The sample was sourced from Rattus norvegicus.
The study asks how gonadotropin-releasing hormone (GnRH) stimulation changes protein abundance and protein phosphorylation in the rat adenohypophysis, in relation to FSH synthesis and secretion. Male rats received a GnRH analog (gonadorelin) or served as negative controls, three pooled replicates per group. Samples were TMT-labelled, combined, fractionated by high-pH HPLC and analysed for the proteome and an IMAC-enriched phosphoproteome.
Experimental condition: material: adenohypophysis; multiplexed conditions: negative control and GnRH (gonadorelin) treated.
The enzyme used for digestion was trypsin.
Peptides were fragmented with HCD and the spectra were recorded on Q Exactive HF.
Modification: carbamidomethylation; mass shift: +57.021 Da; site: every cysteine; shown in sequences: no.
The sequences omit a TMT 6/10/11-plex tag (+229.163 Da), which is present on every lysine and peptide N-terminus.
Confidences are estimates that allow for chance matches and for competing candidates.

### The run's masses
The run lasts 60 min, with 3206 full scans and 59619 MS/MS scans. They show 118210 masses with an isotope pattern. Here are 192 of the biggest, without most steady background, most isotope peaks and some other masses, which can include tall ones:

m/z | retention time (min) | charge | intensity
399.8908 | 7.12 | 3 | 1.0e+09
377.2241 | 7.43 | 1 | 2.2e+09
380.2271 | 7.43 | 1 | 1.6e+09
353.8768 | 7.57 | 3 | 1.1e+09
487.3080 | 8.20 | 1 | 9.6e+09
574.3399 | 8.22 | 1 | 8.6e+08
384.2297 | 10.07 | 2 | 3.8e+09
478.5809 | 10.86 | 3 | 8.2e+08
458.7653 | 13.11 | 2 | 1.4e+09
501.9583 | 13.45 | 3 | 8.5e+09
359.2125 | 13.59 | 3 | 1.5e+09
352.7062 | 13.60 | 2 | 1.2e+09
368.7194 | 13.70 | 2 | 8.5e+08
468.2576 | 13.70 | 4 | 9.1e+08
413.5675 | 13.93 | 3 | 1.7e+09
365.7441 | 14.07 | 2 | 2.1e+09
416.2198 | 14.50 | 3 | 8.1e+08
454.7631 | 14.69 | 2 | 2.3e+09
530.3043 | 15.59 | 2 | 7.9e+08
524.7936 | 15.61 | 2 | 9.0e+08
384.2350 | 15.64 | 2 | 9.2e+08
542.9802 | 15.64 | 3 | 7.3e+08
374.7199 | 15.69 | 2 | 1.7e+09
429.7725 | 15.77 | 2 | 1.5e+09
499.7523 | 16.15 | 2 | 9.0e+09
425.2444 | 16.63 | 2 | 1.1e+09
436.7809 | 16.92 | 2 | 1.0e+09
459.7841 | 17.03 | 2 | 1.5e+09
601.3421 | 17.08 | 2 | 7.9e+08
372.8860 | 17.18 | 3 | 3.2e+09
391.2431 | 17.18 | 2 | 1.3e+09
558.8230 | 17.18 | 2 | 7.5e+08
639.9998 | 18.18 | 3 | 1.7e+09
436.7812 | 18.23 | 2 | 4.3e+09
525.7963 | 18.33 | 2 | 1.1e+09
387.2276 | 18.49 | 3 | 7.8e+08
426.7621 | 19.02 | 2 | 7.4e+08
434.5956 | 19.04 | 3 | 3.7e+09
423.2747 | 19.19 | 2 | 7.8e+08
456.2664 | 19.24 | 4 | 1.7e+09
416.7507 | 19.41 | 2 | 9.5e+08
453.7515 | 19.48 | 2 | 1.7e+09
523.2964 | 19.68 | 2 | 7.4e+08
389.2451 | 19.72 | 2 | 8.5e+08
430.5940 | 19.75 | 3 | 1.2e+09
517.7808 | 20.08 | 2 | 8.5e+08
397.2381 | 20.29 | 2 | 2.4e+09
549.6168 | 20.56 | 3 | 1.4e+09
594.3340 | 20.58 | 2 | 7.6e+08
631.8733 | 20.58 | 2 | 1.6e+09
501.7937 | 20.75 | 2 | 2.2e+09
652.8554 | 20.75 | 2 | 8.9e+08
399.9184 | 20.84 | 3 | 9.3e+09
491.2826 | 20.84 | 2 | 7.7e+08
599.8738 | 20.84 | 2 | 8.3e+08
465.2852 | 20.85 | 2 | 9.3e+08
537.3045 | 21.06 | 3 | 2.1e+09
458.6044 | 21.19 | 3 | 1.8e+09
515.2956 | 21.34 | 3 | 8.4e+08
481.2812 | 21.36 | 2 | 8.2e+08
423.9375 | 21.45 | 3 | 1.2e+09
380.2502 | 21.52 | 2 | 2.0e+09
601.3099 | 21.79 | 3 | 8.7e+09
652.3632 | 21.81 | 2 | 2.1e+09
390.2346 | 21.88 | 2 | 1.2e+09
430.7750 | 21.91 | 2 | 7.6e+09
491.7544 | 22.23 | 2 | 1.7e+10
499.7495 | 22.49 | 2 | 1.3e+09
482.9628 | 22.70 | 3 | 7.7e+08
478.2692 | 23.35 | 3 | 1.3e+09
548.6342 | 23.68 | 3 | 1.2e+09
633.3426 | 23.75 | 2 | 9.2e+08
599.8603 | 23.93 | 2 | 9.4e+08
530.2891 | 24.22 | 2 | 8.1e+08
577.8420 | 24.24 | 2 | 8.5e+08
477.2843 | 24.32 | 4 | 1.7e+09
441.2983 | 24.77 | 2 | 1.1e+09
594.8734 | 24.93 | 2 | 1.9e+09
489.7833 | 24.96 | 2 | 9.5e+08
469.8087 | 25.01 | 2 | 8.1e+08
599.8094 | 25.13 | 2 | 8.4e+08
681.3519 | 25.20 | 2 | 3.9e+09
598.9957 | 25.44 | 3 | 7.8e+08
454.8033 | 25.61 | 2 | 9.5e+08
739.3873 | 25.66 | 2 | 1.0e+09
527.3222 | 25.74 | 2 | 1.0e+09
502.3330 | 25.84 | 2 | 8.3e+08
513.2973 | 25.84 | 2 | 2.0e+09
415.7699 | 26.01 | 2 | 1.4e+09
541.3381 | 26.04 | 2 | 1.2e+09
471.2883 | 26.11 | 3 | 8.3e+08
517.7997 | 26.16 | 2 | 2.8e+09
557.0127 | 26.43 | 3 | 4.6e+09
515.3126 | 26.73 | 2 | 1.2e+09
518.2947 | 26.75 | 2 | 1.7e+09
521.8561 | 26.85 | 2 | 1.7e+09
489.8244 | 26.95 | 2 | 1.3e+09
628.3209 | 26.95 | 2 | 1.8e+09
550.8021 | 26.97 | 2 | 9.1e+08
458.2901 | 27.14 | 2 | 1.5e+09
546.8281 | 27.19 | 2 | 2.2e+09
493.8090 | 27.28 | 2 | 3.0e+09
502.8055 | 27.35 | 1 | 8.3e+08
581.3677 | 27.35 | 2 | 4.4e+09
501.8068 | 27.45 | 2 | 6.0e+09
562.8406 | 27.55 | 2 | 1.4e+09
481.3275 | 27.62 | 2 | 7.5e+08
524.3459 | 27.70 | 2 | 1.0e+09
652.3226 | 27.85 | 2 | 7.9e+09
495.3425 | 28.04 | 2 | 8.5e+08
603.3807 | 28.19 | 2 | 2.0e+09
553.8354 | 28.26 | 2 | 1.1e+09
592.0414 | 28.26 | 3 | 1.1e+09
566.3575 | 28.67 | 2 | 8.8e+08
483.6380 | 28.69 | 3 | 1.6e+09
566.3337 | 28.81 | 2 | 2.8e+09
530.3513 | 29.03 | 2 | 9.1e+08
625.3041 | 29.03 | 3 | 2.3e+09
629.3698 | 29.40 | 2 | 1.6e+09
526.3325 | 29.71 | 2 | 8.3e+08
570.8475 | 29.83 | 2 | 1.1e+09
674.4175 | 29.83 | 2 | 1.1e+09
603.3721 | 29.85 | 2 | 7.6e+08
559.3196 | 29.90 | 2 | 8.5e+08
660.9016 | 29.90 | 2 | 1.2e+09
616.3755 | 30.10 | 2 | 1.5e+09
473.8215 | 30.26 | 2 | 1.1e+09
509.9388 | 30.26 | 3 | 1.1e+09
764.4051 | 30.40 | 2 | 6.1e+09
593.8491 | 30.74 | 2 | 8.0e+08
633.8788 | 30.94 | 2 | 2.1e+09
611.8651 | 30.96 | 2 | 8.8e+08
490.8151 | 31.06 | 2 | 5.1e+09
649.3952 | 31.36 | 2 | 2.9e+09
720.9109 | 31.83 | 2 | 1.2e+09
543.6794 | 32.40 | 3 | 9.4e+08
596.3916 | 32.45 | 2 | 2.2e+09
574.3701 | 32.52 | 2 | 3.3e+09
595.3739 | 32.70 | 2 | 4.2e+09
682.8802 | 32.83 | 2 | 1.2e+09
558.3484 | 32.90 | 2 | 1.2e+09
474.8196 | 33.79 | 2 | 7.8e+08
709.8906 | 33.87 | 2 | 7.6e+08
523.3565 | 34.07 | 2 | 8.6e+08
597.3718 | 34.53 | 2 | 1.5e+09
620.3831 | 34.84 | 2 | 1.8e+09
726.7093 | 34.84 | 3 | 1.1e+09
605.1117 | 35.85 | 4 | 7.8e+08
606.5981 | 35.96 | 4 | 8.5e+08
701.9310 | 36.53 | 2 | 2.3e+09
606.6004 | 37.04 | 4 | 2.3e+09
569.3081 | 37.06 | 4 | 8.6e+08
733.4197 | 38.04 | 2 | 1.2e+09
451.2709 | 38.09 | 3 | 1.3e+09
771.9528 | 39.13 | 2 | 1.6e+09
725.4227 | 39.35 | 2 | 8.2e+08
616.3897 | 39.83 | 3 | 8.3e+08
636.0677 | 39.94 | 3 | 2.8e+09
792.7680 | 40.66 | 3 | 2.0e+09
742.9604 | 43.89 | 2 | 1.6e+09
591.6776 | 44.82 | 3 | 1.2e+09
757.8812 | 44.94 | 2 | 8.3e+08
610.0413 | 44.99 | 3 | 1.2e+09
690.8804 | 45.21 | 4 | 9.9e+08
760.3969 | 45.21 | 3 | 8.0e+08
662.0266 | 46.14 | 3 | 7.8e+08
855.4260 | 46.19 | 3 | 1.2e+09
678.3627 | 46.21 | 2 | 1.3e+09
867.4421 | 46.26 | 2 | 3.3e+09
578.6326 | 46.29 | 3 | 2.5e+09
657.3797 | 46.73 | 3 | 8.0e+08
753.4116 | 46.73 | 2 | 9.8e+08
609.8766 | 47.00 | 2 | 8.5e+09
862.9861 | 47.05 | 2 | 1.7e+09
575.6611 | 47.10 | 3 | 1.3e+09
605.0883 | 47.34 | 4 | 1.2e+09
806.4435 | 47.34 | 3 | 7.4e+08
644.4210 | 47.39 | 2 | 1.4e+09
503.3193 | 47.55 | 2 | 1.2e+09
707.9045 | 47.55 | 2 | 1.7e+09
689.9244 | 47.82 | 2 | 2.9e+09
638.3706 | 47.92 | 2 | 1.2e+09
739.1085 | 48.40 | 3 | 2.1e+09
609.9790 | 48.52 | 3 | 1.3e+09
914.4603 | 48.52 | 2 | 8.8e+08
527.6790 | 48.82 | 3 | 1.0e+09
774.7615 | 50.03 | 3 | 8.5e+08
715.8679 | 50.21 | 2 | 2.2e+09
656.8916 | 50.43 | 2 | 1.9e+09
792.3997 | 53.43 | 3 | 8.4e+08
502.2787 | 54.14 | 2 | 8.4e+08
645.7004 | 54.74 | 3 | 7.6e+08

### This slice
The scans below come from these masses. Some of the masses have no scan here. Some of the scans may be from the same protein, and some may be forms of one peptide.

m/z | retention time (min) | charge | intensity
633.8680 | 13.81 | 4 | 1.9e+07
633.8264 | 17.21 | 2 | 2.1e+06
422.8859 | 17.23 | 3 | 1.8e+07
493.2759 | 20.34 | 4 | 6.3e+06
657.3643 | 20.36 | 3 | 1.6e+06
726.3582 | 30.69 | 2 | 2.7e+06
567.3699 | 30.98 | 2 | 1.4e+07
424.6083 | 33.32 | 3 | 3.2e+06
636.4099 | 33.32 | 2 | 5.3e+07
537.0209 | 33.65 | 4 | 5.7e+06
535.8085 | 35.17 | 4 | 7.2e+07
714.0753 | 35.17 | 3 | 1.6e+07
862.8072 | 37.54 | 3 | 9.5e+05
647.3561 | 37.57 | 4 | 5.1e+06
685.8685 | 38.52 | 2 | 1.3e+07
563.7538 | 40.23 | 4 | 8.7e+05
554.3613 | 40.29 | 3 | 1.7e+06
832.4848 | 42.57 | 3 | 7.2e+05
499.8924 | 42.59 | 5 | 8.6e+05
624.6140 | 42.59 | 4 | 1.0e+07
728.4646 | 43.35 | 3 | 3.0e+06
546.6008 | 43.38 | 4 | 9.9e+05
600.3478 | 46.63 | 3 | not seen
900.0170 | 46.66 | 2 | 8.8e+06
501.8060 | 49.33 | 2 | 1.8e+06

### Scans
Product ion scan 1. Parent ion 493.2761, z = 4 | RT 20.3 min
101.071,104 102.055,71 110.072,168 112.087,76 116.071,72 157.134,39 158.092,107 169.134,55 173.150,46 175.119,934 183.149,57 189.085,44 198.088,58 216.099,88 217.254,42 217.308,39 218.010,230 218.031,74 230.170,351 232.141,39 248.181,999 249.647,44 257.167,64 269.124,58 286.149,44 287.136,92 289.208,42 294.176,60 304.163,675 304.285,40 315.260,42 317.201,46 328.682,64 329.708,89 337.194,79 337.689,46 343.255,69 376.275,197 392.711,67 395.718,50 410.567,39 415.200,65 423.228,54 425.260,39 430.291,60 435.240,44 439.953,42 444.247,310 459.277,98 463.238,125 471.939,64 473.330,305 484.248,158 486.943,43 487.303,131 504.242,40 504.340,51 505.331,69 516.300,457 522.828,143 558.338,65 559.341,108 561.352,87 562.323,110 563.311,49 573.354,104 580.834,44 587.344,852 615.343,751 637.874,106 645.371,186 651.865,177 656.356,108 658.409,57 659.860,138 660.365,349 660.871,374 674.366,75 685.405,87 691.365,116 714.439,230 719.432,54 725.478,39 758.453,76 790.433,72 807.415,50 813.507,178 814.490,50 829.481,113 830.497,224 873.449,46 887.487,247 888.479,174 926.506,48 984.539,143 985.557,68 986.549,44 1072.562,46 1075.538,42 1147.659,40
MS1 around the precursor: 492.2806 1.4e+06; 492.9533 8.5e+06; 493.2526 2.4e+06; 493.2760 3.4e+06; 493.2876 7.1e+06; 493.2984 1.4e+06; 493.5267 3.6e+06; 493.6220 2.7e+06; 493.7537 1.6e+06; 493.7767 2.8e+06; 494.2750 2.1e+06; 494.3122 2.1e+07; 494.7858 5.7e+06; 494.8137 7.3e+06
Best match: GATGASQALPPVEHHIR 0.99
Protein: Hexosaminidase D (Hexd, F1LR76)
Annotation: 175.119 is y(1) | 425.260 is y(3) | 562.323 is y(4) | 691.365 is y(5) | 790.433 is y(6) | 395.718 is y(6)^2+ | 887.487 is y(7) | 444.247 is y(7)^2+ | 984.539 is y(8) | 459.277 is b(3) | 516.300 is b(4) | 674.366 is b(6) | 986.549 is b(9) | 158.092 is y(1)-NH3 | 435.240 is y(7)-H2O^2+ | 656.356 is b(6)-H2O | 198.088 is int GAS-H2O | 216.099 is int GAS | 269.124 is int ASQ-H2O | 287.136 is int ASQ | 101.071 is Imm-Q | 102.055 is Imm-E | 110.072 is Imm-H | 112.087 is Imm-R-NH3 | 230.170 is intact tag

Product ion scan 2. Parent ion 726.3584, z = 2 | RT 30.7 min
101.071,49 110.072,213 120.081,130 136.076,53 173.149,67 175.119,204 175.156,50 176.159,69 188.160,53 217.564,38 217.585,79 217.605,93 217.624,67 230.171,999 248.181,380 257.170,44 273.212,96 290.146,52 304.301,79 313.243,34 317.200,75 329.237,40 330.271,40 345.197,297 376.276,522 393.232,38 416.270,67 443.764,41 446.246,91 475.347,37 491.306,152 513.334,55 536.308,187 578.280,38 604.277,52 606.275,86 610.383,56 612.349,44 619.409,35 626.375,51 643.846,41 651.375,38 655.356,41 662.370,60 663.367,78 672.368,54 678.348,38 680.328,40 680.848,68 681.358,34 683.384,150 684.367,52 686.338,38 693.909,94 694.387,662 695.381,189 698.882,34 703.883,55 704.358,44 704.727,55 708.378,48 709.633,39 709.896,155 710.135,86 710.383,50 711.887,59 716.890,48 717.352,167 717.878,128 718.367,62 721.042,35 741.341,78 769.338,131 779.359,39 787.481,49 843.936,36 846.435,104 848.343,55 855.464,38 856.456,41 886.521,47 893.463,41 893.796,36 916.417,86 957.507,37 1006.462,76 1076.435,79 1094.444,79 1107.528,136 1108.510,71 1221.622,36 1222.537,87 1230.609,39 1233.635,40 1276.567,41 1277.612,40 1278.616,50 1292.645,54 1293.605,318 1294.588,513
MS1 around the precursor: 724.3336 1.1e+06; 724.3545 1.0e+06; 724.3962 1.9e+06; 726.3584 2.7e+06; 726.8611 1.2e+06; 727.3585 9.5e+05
Best match: DTCYFCK 0.99
Protein: [F-actin]-monooxygenase MICAL2 (Mical2, D4A1F2)
Annotation: 376.276 is y(1) | 536.308 is y(2) | 683.384 is y(3) | 846.435 is y(4) | 1006.462 is y(5) | 1107.528 is y(6) | 345.197 is b(1) | 446.246 is b(2) | 606.275 is b(3) | 769.338 is b(4) | 916.417 is b(5) | 1076.435 is b(6) | 317.200 is a(1) | 578.280 is a(3) | 741.341 is a(4) | 717.352 is precursor-H2O^2+ | 120.081 is Imm-F | 136.076 is Imm-Y | 230.171 is intact tag

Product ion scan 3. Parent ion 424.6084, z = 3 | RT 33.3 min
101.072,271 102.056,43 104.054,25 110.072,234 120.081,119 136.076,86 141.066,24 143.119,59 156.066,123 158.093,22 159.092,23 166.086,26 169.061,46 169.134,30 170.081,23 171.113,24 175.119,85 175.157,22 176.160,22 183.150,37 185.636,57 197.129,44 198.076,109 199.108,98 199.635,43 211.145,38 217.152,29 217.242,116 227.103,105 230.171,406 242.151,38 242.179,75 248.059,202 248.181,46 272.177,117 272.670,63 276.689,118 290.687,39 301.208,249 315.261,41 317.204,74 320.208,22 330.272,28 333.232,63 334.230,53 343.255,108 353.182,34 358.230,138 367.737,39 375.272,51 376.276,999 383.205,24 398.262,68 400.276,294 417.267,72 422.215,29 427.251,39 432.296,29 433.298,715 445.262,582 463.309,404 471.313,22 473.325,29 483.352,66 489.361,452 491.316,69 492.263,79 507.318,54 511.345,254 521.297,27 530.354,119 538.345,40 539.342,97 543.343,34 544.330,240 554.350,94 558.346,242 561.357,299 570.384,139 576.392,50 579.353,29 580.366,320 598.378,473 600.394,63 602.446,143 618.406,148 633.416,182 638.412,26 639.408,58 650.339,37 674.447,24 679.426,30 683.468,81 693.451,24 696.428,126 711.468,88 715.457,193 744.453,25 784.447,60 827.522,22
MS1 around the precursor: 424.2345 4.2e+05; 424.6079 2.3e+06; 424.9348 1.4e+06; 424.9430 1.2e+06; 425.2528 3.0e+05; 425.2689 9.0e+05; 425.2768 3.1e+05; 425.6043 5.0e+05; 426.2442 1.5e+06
Best match: APIQGLSK 0.95
Protein: Cilia- and flagella-associated protein 418 (Cfap418, Q6AY71)
Annotation: 376.276 is y(1) | 463.309 is y(2) | 576.392 is y(3) | 633.416 is y(4) | 301.208 is b(1) | 398.262 is b(2) | 511.345 is b(3) | 639.408 is b(4) | 696.428 is b(5) | 744.453 is y(5)-NH3 | 483.352 is a(3) | 101.072 is Imm-Q | 230.171 is intact tag

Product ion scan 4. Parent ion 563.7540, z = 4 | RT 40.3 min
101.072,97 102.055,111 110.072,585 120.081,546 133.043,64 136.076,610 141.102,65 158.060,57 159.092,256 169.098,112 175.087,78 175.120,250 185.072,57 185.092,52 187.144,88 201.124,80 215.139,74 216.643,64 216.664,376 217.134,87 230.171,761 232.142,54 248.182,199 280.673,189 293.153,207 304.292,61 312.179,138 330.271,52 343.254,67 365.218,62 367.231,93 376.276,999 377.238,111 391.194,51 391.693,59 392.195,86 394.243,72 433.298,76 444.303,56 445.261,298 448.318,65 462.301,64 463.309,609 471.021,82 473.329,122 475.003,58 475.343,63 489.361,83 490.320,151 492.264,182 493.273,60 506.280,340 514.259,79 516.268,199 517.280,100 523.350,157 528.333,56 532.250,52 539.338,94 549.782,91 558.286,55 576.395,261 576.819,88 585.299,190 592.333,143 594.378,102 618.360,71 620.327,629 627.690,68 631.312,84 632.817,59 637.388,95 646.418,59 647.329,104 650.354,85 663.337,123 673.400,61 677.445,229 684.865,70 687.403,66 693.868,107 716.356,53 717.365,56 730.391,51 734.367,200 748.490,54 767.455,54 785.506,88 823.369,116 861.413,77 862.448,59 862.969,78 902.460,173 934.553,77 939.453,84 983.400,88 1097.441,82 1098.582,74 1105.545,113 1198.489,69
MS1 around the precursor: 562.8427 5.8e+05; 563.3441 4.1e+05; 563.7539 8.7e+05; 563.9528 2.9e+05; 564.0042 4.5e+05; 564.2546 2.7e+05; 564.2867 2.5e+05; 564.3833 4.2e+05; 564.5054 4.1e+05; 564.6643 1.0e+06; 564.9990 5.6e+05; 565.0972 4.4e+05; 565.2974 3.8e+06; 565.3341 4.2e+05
Best match: FENVN[+0.9840]GYTNCCFGFHR 0.90
Protein: Asparagine synthetase [glutamine-hydrolyzing] (Asns, P49088)
Annotation: 175.120 is y(1) | 312.179 is y(2) | 516.268 is y(4) | 663.337 is y(5) | 823.369 is y(6) | 983.400 is y(7) | 1097.441 is y(8) | 1198.489 is y(9) | 377.238 is b(1) | 506.280 is b(2) | 620.327 is b(3) | 592.333 is a(3) | 102.055 is Imm-E | 110.072 is Imm-H | 120.081 is Imm-F | 133.043 is Imm-C(cam) | 136.076 is Imm-Y | 230.171 is intact tag

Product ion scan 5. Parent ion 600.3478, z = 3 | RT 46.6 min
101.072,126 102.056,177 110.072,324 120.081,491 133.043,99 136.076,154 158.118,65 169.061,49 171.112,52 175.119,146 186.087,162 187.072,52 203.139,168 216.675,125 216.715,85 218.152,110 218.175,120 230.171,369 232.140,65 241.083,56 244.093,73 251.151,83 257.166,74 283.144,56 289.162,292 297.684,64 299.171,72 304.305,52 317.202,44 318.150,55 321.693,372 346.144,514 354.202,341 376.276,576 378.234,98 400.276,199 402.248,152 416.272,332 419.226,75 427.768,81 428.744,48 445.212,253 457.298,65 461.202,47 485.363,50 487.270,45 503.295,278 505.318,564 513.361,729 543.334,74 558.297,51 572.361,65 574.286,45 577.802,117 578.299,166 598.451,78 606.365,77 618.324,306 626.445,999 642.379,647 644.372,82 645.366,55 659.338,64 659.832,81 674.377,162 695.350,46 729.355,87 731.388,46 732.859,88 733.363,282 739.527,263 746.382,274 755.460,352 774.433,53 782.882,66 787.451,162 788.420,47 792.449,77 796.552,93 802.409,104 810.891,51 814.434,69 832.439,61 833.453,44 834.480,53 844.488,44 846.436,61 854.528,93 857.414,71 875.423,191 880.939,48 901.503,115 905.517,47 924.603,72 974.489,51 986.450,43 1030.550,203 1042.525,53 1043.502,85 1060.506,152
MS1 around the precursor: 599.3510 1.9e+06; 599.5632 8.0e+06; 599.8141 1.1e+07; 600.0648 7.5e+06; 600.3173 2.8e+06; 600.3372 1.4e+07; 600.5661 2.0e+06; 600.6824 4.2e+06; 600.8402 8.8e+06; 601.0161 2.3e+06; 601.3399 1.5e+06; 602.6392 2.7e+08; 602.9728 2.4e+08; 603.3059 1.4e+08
Best match: GILILGQEQDTLGGR 0.99
Protein: Neuronal pentraxin receptor (Nptxr, O35764)
Annotation: 175.119 is y(1) | 232.140 is y(2) | 289.162 is y(3) | 402.248 is y(4) | 503.295 is y(5) | 618.324 is y(6) | 746.382 is y(7) | 875.423 is y(8) | 1060.506 is y(10) | 400.276 is b(2) | 513.361 is b(3) | 626.445 is b(4) | 739.527 is b(5) | 796.552 is b(6) | 924.603 is b(7) | 729.355 is y(7)-NH3 | 857.414 is y(8)-H2O | 986.450 is y(9)-NH3 | 578.299 is y(11)-H2O^2+ | 485.363 is a(3) | 598.451 is a(4) | 299.171 is int LGQ | 101.072 is Imm-Q | 102.056 is Imm-E | 230.171 is intact tag

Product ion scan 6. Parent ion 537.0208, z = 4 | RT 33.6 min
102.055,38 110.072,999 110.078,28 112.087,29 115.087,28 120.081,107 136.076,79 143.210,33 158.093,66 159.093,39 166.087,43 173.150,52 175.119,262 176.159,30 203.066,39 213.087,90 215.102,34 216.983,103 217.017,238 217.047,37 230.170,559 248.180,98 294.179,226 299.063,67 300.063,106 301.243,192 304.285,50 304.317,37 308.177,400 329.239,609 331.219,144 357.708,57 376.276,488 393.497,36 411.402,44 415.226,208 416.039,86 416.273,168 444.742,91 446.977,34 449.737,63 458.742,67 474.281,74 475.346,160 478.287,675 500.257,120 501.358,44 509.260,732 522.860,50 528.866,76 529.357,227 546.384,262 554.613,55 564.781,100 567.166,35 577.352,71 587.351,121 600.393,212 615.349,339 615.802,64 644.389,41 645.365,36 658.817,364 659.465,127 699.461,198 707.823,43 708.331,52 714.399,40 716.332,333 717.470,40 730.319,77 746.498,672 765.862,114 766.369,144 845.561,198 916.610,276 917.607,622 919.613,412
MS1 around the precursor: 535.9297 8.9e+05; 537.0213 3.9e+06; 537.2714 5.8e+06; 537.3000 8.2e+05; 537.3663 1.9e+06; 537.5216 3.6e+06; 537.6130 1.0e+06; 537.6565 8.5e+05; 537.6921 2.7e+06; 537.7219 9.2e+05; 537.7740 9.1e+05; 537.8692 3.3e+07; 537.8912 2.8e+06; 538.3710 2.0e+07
Best match: TFHVDSPDEREEWIR 0.99
Protein: RAC-beta serine/threonine-protein kinase (Akt2, P47197)
Annotation: 175.119 is y(1) | 474.281 is y(3) | 444.742 is y(6)^2+ | 509.260 is y(7)^2+ | 658.817 is y(10)^2+ | 716.332 is y(11)^2+ | 765.862 is y(12)^2+ | 331.219 is b(1) | 478.287 is b(2) | 615.349 is b(3) | 308.177 is b(3)^2+ | 357.708 is b(4)^2+ | 415.226 is b(5)^2+ | 458.742 is b(6)^2+ | 564.781 is b(8)^2+ | 158.093 is y(1)-NH3 | 500.257 is y(7)-H2O^2+ | 707.823 is y(11)-NH3^2+ | 449.737 is b(6)-H2O^2+ | 587.351 is a(3) | 203.066 is int DS | 213.087 is int PD | 215.102 is int VD | 102.055 is Imm-E | 110.072 is Imm-H | 112.087 is Imm-R-NH3 | 120.081 is Imm-F | 159.093 is Imm-W | 230.170 is intact tag | 708.331 is y(11)-NH3^2+ M+1 | 766.369 is y(12)^2+ M+1

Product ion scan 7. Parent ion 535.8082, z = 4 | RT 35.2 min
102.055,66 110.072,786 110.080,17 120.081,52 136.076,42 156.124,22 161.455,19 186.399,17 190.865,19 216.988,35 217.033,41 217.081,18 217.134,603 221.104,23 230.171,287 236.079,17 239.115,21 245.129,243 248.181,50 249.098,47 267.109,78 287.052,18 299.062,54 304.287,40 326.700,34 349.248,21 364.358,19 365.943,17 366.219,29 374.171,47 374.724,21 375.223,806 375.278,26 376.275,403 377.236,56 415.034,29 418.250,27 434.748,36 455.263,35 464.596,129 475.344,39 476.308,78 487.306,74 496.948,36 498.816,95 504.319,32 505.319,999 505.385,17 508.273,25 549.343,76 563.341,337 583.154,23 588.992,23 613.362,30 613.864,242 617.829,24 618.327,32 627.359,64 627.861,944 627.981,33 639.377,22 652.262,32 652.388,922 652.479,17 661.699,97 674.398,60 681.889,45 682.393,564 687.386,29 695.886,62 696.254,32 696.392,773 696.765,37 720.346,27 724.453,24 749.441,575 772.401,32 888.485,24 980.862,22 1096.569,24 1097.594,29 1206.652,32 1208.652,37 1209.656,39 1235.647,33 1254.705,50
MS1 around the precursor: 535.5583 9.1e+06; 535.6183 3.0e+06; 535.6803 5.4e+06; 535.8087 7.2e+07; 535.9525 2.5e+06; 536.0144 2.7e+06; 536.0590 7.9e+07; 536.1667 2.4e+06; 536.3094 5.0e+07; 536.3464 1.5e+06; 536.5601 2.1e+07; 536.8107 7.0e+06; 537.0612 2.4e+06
Best match: FVYKEEHPFEK 0.99
Protein: Gamma-aminobutyric acid receptor-associated protein (Gabarap, P60517)
Annotation: 376.275 is y(1) | 505.319 is y(2) | 652.388 is y(3) | 326.700 is y(3)^2+ | 749.441 is y(4) | 375.223 is y(4)^2+ | 508.273 is y(6)^2+ | 377.236 is b(1) | 476.308 is b(2) | 639.377 is b(3) | 498.816 is b(4)^2+ | 563.341 is b(5)^2+ | 1254.705 is b(6) | 627.861 is b(6)^2+ | 696.392 is b(7)^2+ | 464.596 is b(7)^3+ | 496.948 is b(8)^3+ | 487.306 is y(2)-H2O | 366.219 is y(4)-H2O^2+ | 434.748 is y(5)-H2O^2+ | 687.386 is b(7)-H2O^2+ | 349.248 is a(1) | 217.134 is int PF-CO | 239.115 is int EH-CO | 245.129 is int PF | 249.098 is int EH-H2O | 267.109 is int EH | 374.171 is int PFE | 102.055 is Imm-E | 110.072 is Imm-H | 120.081 is Imm-F | 136.076 is Imm-Y | 230.171 is intact tag

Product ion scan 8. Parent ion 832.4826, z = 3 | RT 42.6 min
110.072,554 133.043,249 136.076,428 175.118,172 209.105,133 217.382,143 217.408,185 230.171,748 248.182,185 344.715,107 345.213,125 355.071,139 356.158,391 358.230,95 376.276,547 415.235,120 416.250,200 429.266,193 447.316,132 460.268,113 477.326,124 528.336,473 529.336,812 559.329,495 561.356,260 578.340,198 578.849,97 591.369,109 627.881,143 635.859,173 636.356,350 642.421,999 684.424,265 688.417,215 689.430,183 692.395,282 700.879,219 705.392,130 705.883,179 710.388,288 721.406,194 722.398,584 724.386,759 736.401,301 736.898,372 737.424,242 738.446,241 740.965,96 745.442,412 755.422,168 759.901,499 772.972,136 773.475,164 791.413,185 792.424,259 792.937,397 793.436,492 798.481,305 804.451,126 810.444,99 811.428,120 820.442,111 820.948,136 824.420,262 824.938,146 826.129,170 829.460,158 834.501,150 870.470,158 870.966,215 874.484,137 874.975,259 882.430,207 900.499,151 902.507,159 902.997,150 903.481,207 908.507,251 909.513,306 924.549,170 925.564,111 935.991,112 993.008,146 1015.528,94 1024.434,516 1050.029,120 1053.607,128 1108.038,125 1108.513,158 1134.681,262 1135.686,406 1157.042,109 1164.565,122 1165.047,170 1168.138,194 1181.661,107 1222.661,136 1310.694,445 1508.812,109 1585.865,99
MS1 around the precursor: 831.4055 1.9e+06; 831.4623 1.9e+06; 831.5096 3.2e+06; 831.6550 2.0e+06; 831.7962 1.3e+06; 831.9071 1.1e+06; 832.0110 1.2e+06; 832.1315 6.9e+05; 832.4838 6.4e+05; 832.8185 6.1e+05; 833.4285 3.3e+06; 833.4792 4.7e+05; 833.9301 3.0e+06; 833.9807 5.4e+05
Best match: DLKPENVLLDAHMNAK 0.99
Protein: 5'-AMP-activated protein kinase catalytic subunit alpha-1 (Prkaa1, P54645)
Annotation: 376.276 is y(1) | 447.316 is y(2) | 561.356 is y(3) | 692.395 is y(4) | 829.460 is y(5) | 415.235 is y(5)^2+ | 900.499 is y(6) | 1015.528 is y(7) | 792.424 is y(12)^2+ | 578.340 is b(6)^2+ | 627.881 is b(7)^2+ | 684.424 is b(8)^2+ | 740.965 is b(9)^2+ | 798.481 is b(10)^2+ | 110.072 is Imm-H | 230.171 is intact tag
Another precursor seems to contribute: ETVYCLNDDDETEVSKEDTIQGFR/4 at m/z 831.15, with 175.118 is y(1) | 559.329 is b(3) | 721.406 is y(6) | 722.398 is b(4) | 882.430 is b(5)

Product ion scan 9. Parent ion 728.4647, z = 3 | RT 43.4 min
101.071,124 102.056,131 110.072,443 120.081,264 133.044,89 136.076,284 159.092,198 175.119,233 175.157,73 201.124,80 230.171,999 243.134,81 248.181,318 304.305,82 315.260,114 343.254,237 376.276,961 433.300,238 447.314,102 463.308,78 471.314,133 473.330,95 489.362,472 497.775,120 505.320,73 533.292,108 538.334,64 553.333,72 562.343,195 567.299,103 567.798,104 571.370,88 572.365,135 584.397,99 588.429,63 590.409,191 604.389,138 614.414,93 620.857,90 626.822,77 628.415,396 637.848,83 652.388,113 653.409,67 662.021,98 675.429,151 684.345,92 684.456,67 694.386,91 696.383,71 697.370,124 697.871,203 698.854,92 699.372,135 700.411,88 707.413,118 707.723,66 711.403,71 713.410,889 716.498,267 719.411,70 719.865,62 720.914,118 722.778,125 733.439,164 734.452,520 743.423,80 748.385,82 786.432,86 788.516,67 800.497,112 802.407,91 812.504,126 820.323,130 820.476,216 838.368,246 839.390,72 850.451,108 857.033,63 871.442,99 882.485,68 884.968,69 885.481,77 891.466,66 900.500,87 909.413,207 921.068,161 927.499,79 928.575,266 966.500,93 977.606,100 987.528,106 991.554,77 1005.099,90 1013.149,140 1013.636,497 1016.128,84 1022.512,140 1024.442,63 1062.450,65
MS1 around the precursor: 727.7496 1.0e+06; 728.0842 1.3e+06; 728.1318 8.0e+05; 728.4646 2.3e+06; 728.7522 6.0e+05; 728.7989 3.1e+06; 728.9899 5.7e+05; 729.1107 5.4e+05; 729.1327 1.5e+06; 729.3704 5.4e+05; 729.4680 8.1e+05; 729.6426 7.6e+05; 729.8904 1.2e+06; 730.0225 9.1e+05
Best match: LQLSVQKPDQVIK 0.99
Protein: Mediator of RNA polymerase II transcription subunit 28 (Med28, P68943)
Annotation: 376.276 is y(1) | 489.362 is y(2) | 588.429 is y(3) | 928.575 is y(6) | 800.497 is y(10)^2+ | 857.033 is y(11)^2+ | 921.068 is y(12)^2+ | 343.254 is b(1) | 471.314 is b(2) | 584.397 is b(3) | 628.415 is b(7)^2+ | 734.452 is b(9)^2+ | 315.260 is a(1) | 101.071 is Imm-Q | 230.171 is intact tag

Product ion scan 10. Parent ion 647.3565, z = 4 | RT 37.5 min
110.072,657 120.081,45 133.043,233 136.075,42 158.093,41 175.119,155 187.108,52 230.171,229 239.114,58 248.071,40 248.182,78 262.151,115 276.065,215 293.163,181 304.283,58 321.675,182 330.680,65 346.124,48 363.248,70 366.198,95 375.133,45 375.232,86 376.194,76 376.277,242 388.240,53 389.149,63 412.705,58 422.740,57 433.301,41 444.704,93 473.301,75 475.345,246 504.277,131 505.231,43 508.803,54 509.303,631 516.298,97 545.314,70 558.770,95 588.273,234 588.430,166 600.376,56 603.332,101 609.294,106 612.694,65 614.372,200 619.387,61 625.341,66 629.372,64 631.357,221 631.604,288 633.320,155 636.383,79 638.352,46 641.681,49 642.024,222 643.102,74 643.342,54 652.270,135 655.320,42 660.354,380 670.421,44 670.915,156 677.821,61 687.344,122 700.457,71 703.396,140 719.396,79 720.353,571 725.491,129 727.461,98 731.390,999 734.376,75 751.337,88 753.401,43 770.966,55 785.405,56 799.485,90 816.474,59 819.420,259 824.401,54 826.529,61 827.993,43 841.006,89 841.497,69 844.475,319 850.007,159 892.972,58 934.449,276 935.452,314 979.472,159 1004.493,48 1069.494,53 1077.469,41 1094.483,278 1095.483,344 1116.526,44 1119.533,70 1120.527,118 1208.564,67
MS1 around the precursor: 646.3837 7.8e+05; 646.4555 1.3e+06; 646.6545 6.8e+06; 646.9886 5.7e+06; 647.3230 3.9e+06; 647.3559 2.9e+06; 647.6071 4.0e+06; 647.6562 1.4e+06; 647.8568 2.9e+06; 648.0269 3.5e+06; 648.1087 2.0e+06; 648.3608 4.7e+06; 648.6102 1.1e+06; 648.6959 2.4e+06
Best match: SLDKDPLLLSGTHVM[+15.9949]EGSGR 0.99
Protein: Plasma membrane calcium-transporting ATPase 1 (Atp2b1, P11505)
Annotation: 175.119 is y(1) | 376.194 is y(4) | 652.270 is y(6) | 751.337 is y(7) | 444.704 is y(8)^2+ | 785.405 is y(15)^2+ | 545.314 is b(3) | 509.303 is b(5)^2+ | 614.372 is b(7)^2+ | 670.915 is b(8)^2+ | 727.461 is b(9)^2+ | 770.966 is b(10)^2+ | 799.485 is b(11)^2+ | 850.007 is b(12)^2+ | 612.694 is b(13)^3+ | 158.093 is y(1)-NH3 | 588.273 is y(6)-CH4SO | 687.344 is y(7)-CH4SO | 824.401 is y(8)-CH4SO | 412.705 is y(8)-CH4SO^2+ | 841.006 is b(12)-H2O^2+ | 841.497 is b(12)-NH3^2+ | 631.357 is precursor-CH4SO^4+ | 643.102 is precursor-NH3^4+ | 110.072 is Imm-H | 230.171 is intact tag | 631.604 is precursor-CH4SO^4+ M+1
Another precursor seems to contribute: ASQSGALCDVSEELSR/3 at m/z 646.65, with 262.151 is y(2) | 388.240 is b(2) | 504.277 is y(4) | 516.298 is b(3) | 603.332 is b(4) | 633.320 is y(5) | 660.354 is b(5) | 720.353 is y(6) | 731.390 is b(6) | 819.420 is y(7) | 844.475 is b(7) | 934.449 is y(8) | 1094.483 is y(9) | 1119.533 is b(9)

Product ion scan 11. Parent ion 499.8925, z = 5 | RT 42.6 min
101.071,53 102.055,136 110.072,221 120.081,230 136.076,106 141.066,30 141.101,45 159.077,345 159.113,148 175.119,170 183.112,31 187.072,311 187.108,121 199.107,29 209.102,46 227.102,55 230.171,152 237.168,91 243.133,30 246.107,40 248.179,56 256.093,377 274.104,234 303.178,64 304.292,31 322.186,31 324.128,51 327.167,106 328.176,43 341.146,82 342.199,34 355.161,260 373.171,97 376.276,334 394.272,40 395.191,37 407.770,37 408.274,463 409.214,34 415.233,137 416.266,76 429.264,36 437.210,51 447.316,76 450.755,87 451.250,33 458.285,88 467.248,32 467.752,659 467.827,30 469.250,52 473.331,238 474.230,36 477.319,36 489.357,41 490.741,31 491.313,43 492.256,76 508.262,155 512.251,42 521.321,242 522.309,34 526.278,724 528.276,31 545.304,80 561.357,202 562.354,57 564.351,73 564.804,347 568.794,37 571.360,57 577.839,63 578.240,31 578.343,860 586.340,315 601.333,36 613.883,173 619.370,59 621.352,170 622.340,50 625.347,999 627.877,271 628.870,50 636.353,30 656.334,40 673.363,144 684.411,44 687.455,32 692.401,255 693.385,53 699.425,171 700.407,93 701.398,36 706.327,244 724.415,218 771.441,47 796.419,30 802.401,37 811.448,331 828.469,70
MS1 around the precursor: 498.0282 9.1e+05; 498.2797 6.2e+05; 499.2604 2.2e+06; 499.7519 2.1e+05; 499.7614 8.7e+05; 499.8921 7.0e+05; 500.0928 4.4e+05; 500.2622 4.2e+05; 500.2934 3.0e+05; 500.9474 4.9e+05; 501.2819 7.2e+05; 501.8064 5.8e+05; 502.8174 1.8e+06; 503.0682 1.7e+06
The same neutral mass as scan 8, at another charge and at about the same time. Recurring here: scan 8's b(6)^2+, b(7)^2+, b(8)^2+, y(1), y(2), y(3), y(4) and y(5)^2+.
Best match: DLKPENVLLDAHMNAK 0.99
Protein: 5'-AMP-activated protein kinase catalytic subunit alpha-1 (Prkaa1, P54645)
Annotation: 376.276 is y(1) | 447.316 is y(2) | 561.357 is y(3) | 692.401 is y(4) | 415.233 is y(5)^2+ | 450.755 is y(6)^2+ | 508.262 is y(7)^2+ | 564.804 is y(8)^2+ | 621.352 is y(9)^2+ | 458.285 is b(2) | 408.274 is b(3)^2+ | 521.321 is b(5)^2+ | 578.343 is b(6)^2+ | 627.877 is b(7)^2+ | 684.411 is b(8)^2+ | 619.370 is b(7)-NH3^2+ | 341.146 is int PEN | 102.055 is Imm-E | 110.072 is Imm-H | 230.171 is intact tag

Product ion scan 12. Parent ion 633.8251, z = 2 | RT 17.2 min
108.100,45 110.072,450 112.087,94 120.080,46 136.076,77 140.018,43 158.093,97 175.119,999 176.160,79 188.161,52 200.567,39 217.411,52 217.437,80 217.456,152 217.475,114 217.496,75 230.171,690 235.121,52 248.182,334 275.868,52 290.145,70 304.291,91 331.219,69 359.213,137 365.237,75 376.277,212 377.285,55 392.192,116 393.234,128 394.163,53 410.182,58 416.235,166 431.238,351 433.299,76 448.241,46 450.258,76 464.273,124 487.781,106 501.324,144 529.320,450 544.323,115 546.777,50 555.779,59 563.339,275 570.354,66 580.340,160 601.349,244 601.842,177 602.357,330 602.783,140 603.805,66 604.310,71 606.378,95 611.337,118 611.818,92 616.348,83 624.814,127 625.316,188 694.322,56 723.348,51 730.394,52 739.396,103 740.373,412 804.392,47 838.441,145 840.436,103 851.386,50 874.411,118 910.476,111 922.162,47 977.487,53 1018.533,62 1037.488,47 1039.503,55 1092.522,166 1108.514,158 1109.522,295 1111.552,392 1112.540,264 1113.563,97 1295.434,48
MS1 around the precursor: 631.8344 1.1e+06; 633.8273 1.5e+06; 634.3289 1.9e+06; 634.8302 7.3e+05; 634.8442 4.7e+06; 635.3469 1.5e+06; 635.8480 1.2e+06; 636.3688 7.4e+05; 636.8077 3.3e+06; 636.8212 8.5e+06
Best match: YAFQTHDR 0.99
Protein: RAC-beta serine/threonine-protein kinase (Akt2, P47197)
Annotation: 175.119 is y(1) | 290.145 is y(2) | 874.411 is y(7) | 393.234 is b(1) | 464.273 is b(2) | 611.337 is b(3) | 739.396 is b(4) | 840.436 is b(5) | 977.487 is b(6) | 1092.522 is b(7) | 546.777 is b(7)^2+ | 158.093 is y(1)-NH3 | 410.182 is y(3)-NH3 | 365.237 is a(1) | 624.814 is precursor-H2O^2+ | 625.316 is precursor-NH3^2+ | 110.072 is Imm-H | 112.087 is Imm-R-NH3 | 120.080 is Imm-F | 136.076 is Imm-Y | 230.171 is intact tag

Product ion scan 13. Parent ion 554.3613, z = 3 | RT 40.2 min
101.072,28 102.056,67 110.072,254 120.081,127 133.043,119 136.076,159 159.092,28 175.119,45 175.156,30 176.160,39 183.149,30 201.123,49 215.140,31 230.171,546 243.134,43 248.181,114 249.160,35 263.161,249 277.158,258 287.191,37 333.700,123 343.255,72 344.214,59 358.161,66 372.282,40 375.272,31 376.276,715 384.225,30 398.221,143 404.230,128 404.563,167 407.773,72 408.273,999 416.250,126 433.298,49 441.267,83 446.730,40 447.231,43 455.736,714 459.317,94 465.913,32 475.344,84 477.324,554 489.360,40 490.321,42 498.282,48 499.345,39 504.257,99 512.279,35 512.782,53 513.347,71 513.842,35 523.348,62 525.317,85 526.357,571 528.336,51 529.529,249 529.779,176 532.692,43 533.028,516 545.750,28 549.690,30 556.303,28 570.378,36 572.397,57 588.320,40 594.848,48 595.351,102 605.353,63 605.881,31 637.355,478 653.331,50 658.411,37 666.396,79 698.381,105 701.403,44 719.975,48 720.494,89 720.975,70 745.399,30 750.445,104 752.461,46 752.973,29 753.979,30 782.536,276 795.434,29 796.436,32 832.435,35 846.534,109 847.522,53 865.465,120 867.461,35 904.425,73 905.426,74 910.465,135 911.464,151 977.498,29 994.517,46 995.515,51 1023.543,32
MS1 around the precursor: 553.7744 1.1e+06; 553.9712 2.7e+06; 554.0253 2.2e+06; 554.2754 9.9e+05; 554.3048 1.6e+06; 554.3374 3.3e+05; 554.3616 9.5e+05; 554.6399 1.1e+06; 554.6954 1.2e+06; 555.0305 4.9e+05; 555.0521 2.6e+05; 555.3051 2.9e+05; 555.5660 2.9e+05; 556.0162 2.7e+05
Best match: LKDPLLM[+15.9949]K 0.80
Protein: Kinesin-associated protein 3 (Kifap3, A0A0G2K0P1), if the peptide is right
Annotation: 376.276 is y(1) | 846.534 is y(5) | 343.255 is b(1) | 408.273 is b(3)^2+ | 513.347 is b(5)^2+ | 459.317 is y(2)-CH4SO | 572.397 is y(3)-CH4SO | 782.536 is y(5)-CH4SO | 533.028 is precursor-CH4SO^3+ | 230.171 is intact tag

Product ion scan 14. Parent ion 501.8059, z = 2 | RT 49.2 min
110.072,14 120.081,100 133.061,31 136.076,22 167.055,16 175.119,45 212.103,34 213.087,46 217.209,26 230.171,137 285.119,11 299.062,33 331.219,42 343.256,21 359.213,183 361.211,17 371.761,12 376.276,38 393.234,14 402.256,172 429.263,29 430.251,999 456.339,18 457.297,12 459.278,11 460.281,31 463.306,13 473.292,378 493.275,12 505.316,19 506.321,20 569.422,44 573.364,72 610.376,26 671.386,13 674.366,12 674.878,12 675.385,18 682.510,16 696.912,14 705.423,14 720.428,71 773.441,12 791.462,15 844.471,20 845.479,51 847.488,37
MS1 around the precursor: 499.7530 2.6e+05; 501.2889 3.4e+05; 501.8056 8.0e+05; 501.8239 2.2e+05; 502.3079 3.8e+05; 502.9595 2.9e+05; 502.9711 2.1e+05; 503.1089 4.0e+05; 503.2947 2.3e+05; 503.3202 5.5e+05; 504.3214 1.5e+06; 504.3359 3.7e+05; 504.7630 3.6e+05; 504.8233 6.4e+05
Best match: TAAQARR 0.85
Protein: Heterogeneous nuclear ribonucleoprotein Q (Syncrip, Q7TP47)
Annotation: 175.119 is y(1) | 331.219 is b(1) | 402.256 is b(2) | 473.292 is b(3) | 230.171 is intact tag

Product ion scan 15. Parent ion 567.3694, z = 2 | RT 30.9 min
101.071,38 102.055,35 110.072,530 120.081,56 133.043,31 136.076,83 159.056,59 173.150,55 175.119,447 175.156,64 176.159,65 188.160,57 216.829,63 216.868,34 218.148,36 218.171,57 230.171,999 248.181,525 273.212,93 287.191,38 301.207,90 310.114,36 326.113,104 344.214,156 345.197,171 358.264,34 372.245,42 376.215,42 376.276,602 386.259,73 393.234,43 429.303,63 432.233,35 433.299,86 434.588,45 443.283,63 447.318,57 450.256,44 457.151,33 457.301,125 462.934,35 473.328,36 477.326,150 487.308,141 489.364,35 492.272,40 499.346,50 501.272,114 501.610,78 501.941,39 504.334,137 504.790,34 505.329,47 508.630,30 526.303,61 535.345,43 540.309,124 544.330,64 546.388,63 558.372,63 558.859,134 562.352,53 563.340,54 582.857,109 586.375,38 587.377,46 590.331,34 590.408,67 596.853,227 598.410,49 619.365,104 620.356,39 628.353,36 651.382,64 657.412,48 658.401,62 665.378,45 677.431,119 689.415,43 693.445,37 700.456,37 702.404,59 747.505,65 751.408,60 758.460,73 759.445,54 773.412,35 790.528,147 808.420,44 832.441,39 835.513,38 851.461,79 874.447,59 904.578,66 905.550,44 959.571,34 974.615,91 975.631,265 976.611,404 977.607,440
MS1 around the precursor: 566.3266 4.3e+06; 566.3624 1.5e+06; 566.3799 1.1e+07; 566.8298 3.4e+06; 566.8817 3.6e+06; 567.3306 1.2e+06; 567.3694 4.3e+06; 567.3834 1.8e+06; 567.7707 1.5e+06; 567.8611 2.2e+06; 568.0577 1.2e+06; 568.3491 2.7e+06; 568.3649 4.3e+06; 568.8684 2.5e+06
Best match: GGVTITK 0.98
Protein: Myocardin related transcription factor A (Mrtfa, A0A0G2JXC5)
Annotation: 376.276 is y(1) | 477.326 is y(2) | 590.408 is y(3) | 790.528 is y(5) | 287.191 is b(1) | 344.214 is b(2) | 443.283 is b(3) | 544.330 is b(4) | 657.412 is b(5) | 758.460 is b(6) | 358.264 is y(1)-H2O | 558.372 is precursor-H2O^2+ | 558.859 is precursor-NH3^2+ | 230.171 is intact tag

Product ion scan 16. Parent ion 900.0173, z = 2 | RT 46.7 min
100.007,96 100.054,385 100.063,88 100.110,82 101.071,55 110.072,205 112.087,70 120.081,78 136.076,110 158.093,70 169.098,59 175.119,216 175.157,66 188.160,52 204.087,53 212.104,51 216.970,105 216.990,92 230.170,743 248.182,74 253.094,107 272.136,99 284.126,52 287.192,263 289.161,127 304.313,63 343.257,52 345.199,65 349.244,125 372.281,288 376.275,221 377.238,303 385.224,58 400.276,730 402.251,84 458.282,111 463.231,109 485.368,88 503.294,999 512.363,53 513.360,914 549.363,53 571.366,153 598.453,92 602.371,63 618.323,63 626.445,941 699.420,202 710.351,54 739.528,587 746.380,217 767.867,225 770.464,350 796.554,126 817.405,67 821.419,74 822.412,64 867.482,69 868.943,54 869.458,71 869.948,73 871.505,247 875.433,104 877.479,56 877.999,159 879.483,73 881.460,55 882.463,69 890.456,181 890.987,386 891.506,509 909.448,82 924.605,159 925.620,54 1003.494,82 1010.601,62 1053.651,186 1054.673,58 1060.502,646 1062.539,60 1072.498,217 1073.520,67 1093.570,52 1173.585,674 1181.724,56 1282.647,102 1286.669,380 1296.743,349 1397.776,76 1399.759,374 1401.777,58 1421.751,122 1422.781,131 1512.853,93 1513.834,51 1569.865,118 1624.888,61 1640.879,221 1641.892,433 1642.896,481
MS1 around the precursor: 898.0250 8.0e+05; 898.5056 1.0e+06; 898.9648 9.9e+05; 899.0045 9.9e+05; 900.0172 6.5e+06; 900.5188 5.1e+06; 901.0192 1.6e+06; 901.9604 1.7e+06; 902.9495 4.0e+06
The same neutral mass as scan 5, at another charge and at about the same time. Shared peaks include scan 5's y(1), y(3), y(4), y(5), y(6), y(7), y(8) and y(10).
Best match: GILILGQEQDTLGGR 0.99
Protein: Neuronal pentraxin receptor (Nptxr, O35764)
Annotation: 175.119 is y(1) | 289.161 is y(3) | 402.251 is y(4) | 503.294 is y(5) | 618.323 is y(6) | 746.380 is y(7) | 875.433 is y(8) | 1003.494 is y(9) | 1060.502 is y(10) | 1173.585 is y(11) | 1286.669 is y(12) | 1399.759 is y(13) | 1512.853 is y(14) | 287.192 is b(1) | 400.276 is b(2) | 513.360 is b(3) | 626.445 is b(4) | 739.528 is b(5) | 796.554 is b(6) | 924.605 is b(7) | 1053.651 is b(8) | 1181.724 is b(9) | 1296.743 is b(10) | 1397.776 is b(11) | 1624.888 is b(14) | 158.093 is y(1)-NH3 | 272.136 is y(3)-NH3 | 385.224 is y(4)-NH3 | 372.281 is a(2) | 485.368 is a(3) | 598.453 is a(4) | 891.506 is precursor-NH3^2+ | 101.071 is Imm-Q | 112.087 is Imm-R-NH3 | 230.170 is intact tag

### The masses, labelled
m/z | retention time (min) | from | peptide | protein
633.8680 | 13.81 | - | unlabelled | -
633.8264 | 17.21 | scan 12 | YAFQTHDR | Akt2
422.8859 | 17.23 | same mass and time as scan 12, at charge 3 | YAFQTHDR | Akt2
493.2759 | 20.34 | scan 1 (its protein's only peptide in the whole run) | GATGASQALPPVEHHIR | Hexd (rests on one peptide)
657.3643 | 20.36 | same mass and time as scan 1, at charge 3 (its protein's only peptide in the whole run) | GATGASQALPPVEHHIR | Hexd (rests on one peptide)
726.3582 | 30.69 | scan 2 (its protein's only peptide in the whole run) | DTCYFCK | Mical2 (rests on one peptide)
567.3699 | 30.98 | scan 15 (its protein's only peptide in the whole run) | GGVTITK | Mrtfa (rests on one peptide)
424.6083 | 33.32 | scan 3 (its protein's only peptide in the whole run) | APIQGLSK | Cfap418 (rests on one peptide)
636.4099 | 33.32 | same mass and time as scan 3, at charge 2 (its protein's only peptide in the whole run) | APIQGLSK | Cfap418 (rests on one peptide)
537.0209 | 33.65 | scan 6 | TFHVDSPDEREEWIR | Akt2
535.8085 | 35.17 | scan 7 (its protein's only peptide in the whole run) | FVYKEEHPFEK | Gabarap (rests on one peptide)
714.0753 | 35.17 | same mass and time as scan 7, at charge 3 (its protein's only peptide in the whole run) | FVYKEEHPFEK | Gabarap (rests on one peptide)
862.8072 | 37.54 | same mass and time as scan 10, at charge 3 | SLDKDPLLLSGTHVM[+15.9949]EGSGR | Atp2b1
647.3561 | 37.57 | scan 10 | SLDKDPLLLSGTHVM[+15.9949]EGSGR | Atp2b1
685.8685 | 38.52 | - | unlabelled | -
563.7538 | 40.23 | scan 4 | FENVN[+0.9840]GYTNCCFGFHR | Asns
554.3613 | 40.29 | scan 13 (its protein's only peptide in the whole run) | LKDPLLM[+15.9949]K (uncertain) | Kifap3, if the peptide is right (rests on one peptide)
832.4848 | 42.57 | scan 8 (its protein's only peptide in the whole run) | DLKPENVLLDAHMNAK | Prkaa1 (rests on one peptide)
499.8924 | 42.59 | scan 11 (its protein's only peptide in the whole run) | DLKPENVLLDAHMNAK | Prkaa1 (rests on one peptide)
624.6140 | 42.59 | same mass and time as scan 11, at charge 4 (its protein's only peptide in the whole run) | DLKPENVLLDAHMNAK | Prkaa1 (rests on one peptide)
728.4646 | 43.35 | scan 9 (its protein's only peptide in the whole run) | LQLSVQKPDQVIK | Med28 (rests on one peptide)
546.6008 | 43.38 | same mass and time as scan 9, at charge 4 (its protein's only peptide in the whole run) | LQLSVQKPDQVIK | Med28 (rests on one peptide)
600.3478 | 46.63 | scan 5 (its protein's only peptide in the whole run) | GILILGQEQDTLGGR | Nptxr (rests on one peptide)
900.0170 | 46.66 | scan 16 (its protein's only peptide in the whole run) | GILILGQEQDTLGGR | Nptxr (rests on one peptide)
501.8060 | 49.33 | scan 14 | TAAQARR | Syncrip

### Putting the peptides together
- Scans 6 and 12: 2 peptides of RAC-beta serine/threonine-protein kinase (Akt2, P47197). These scans cover residues 87-101 and 217-224 of its 481 residues.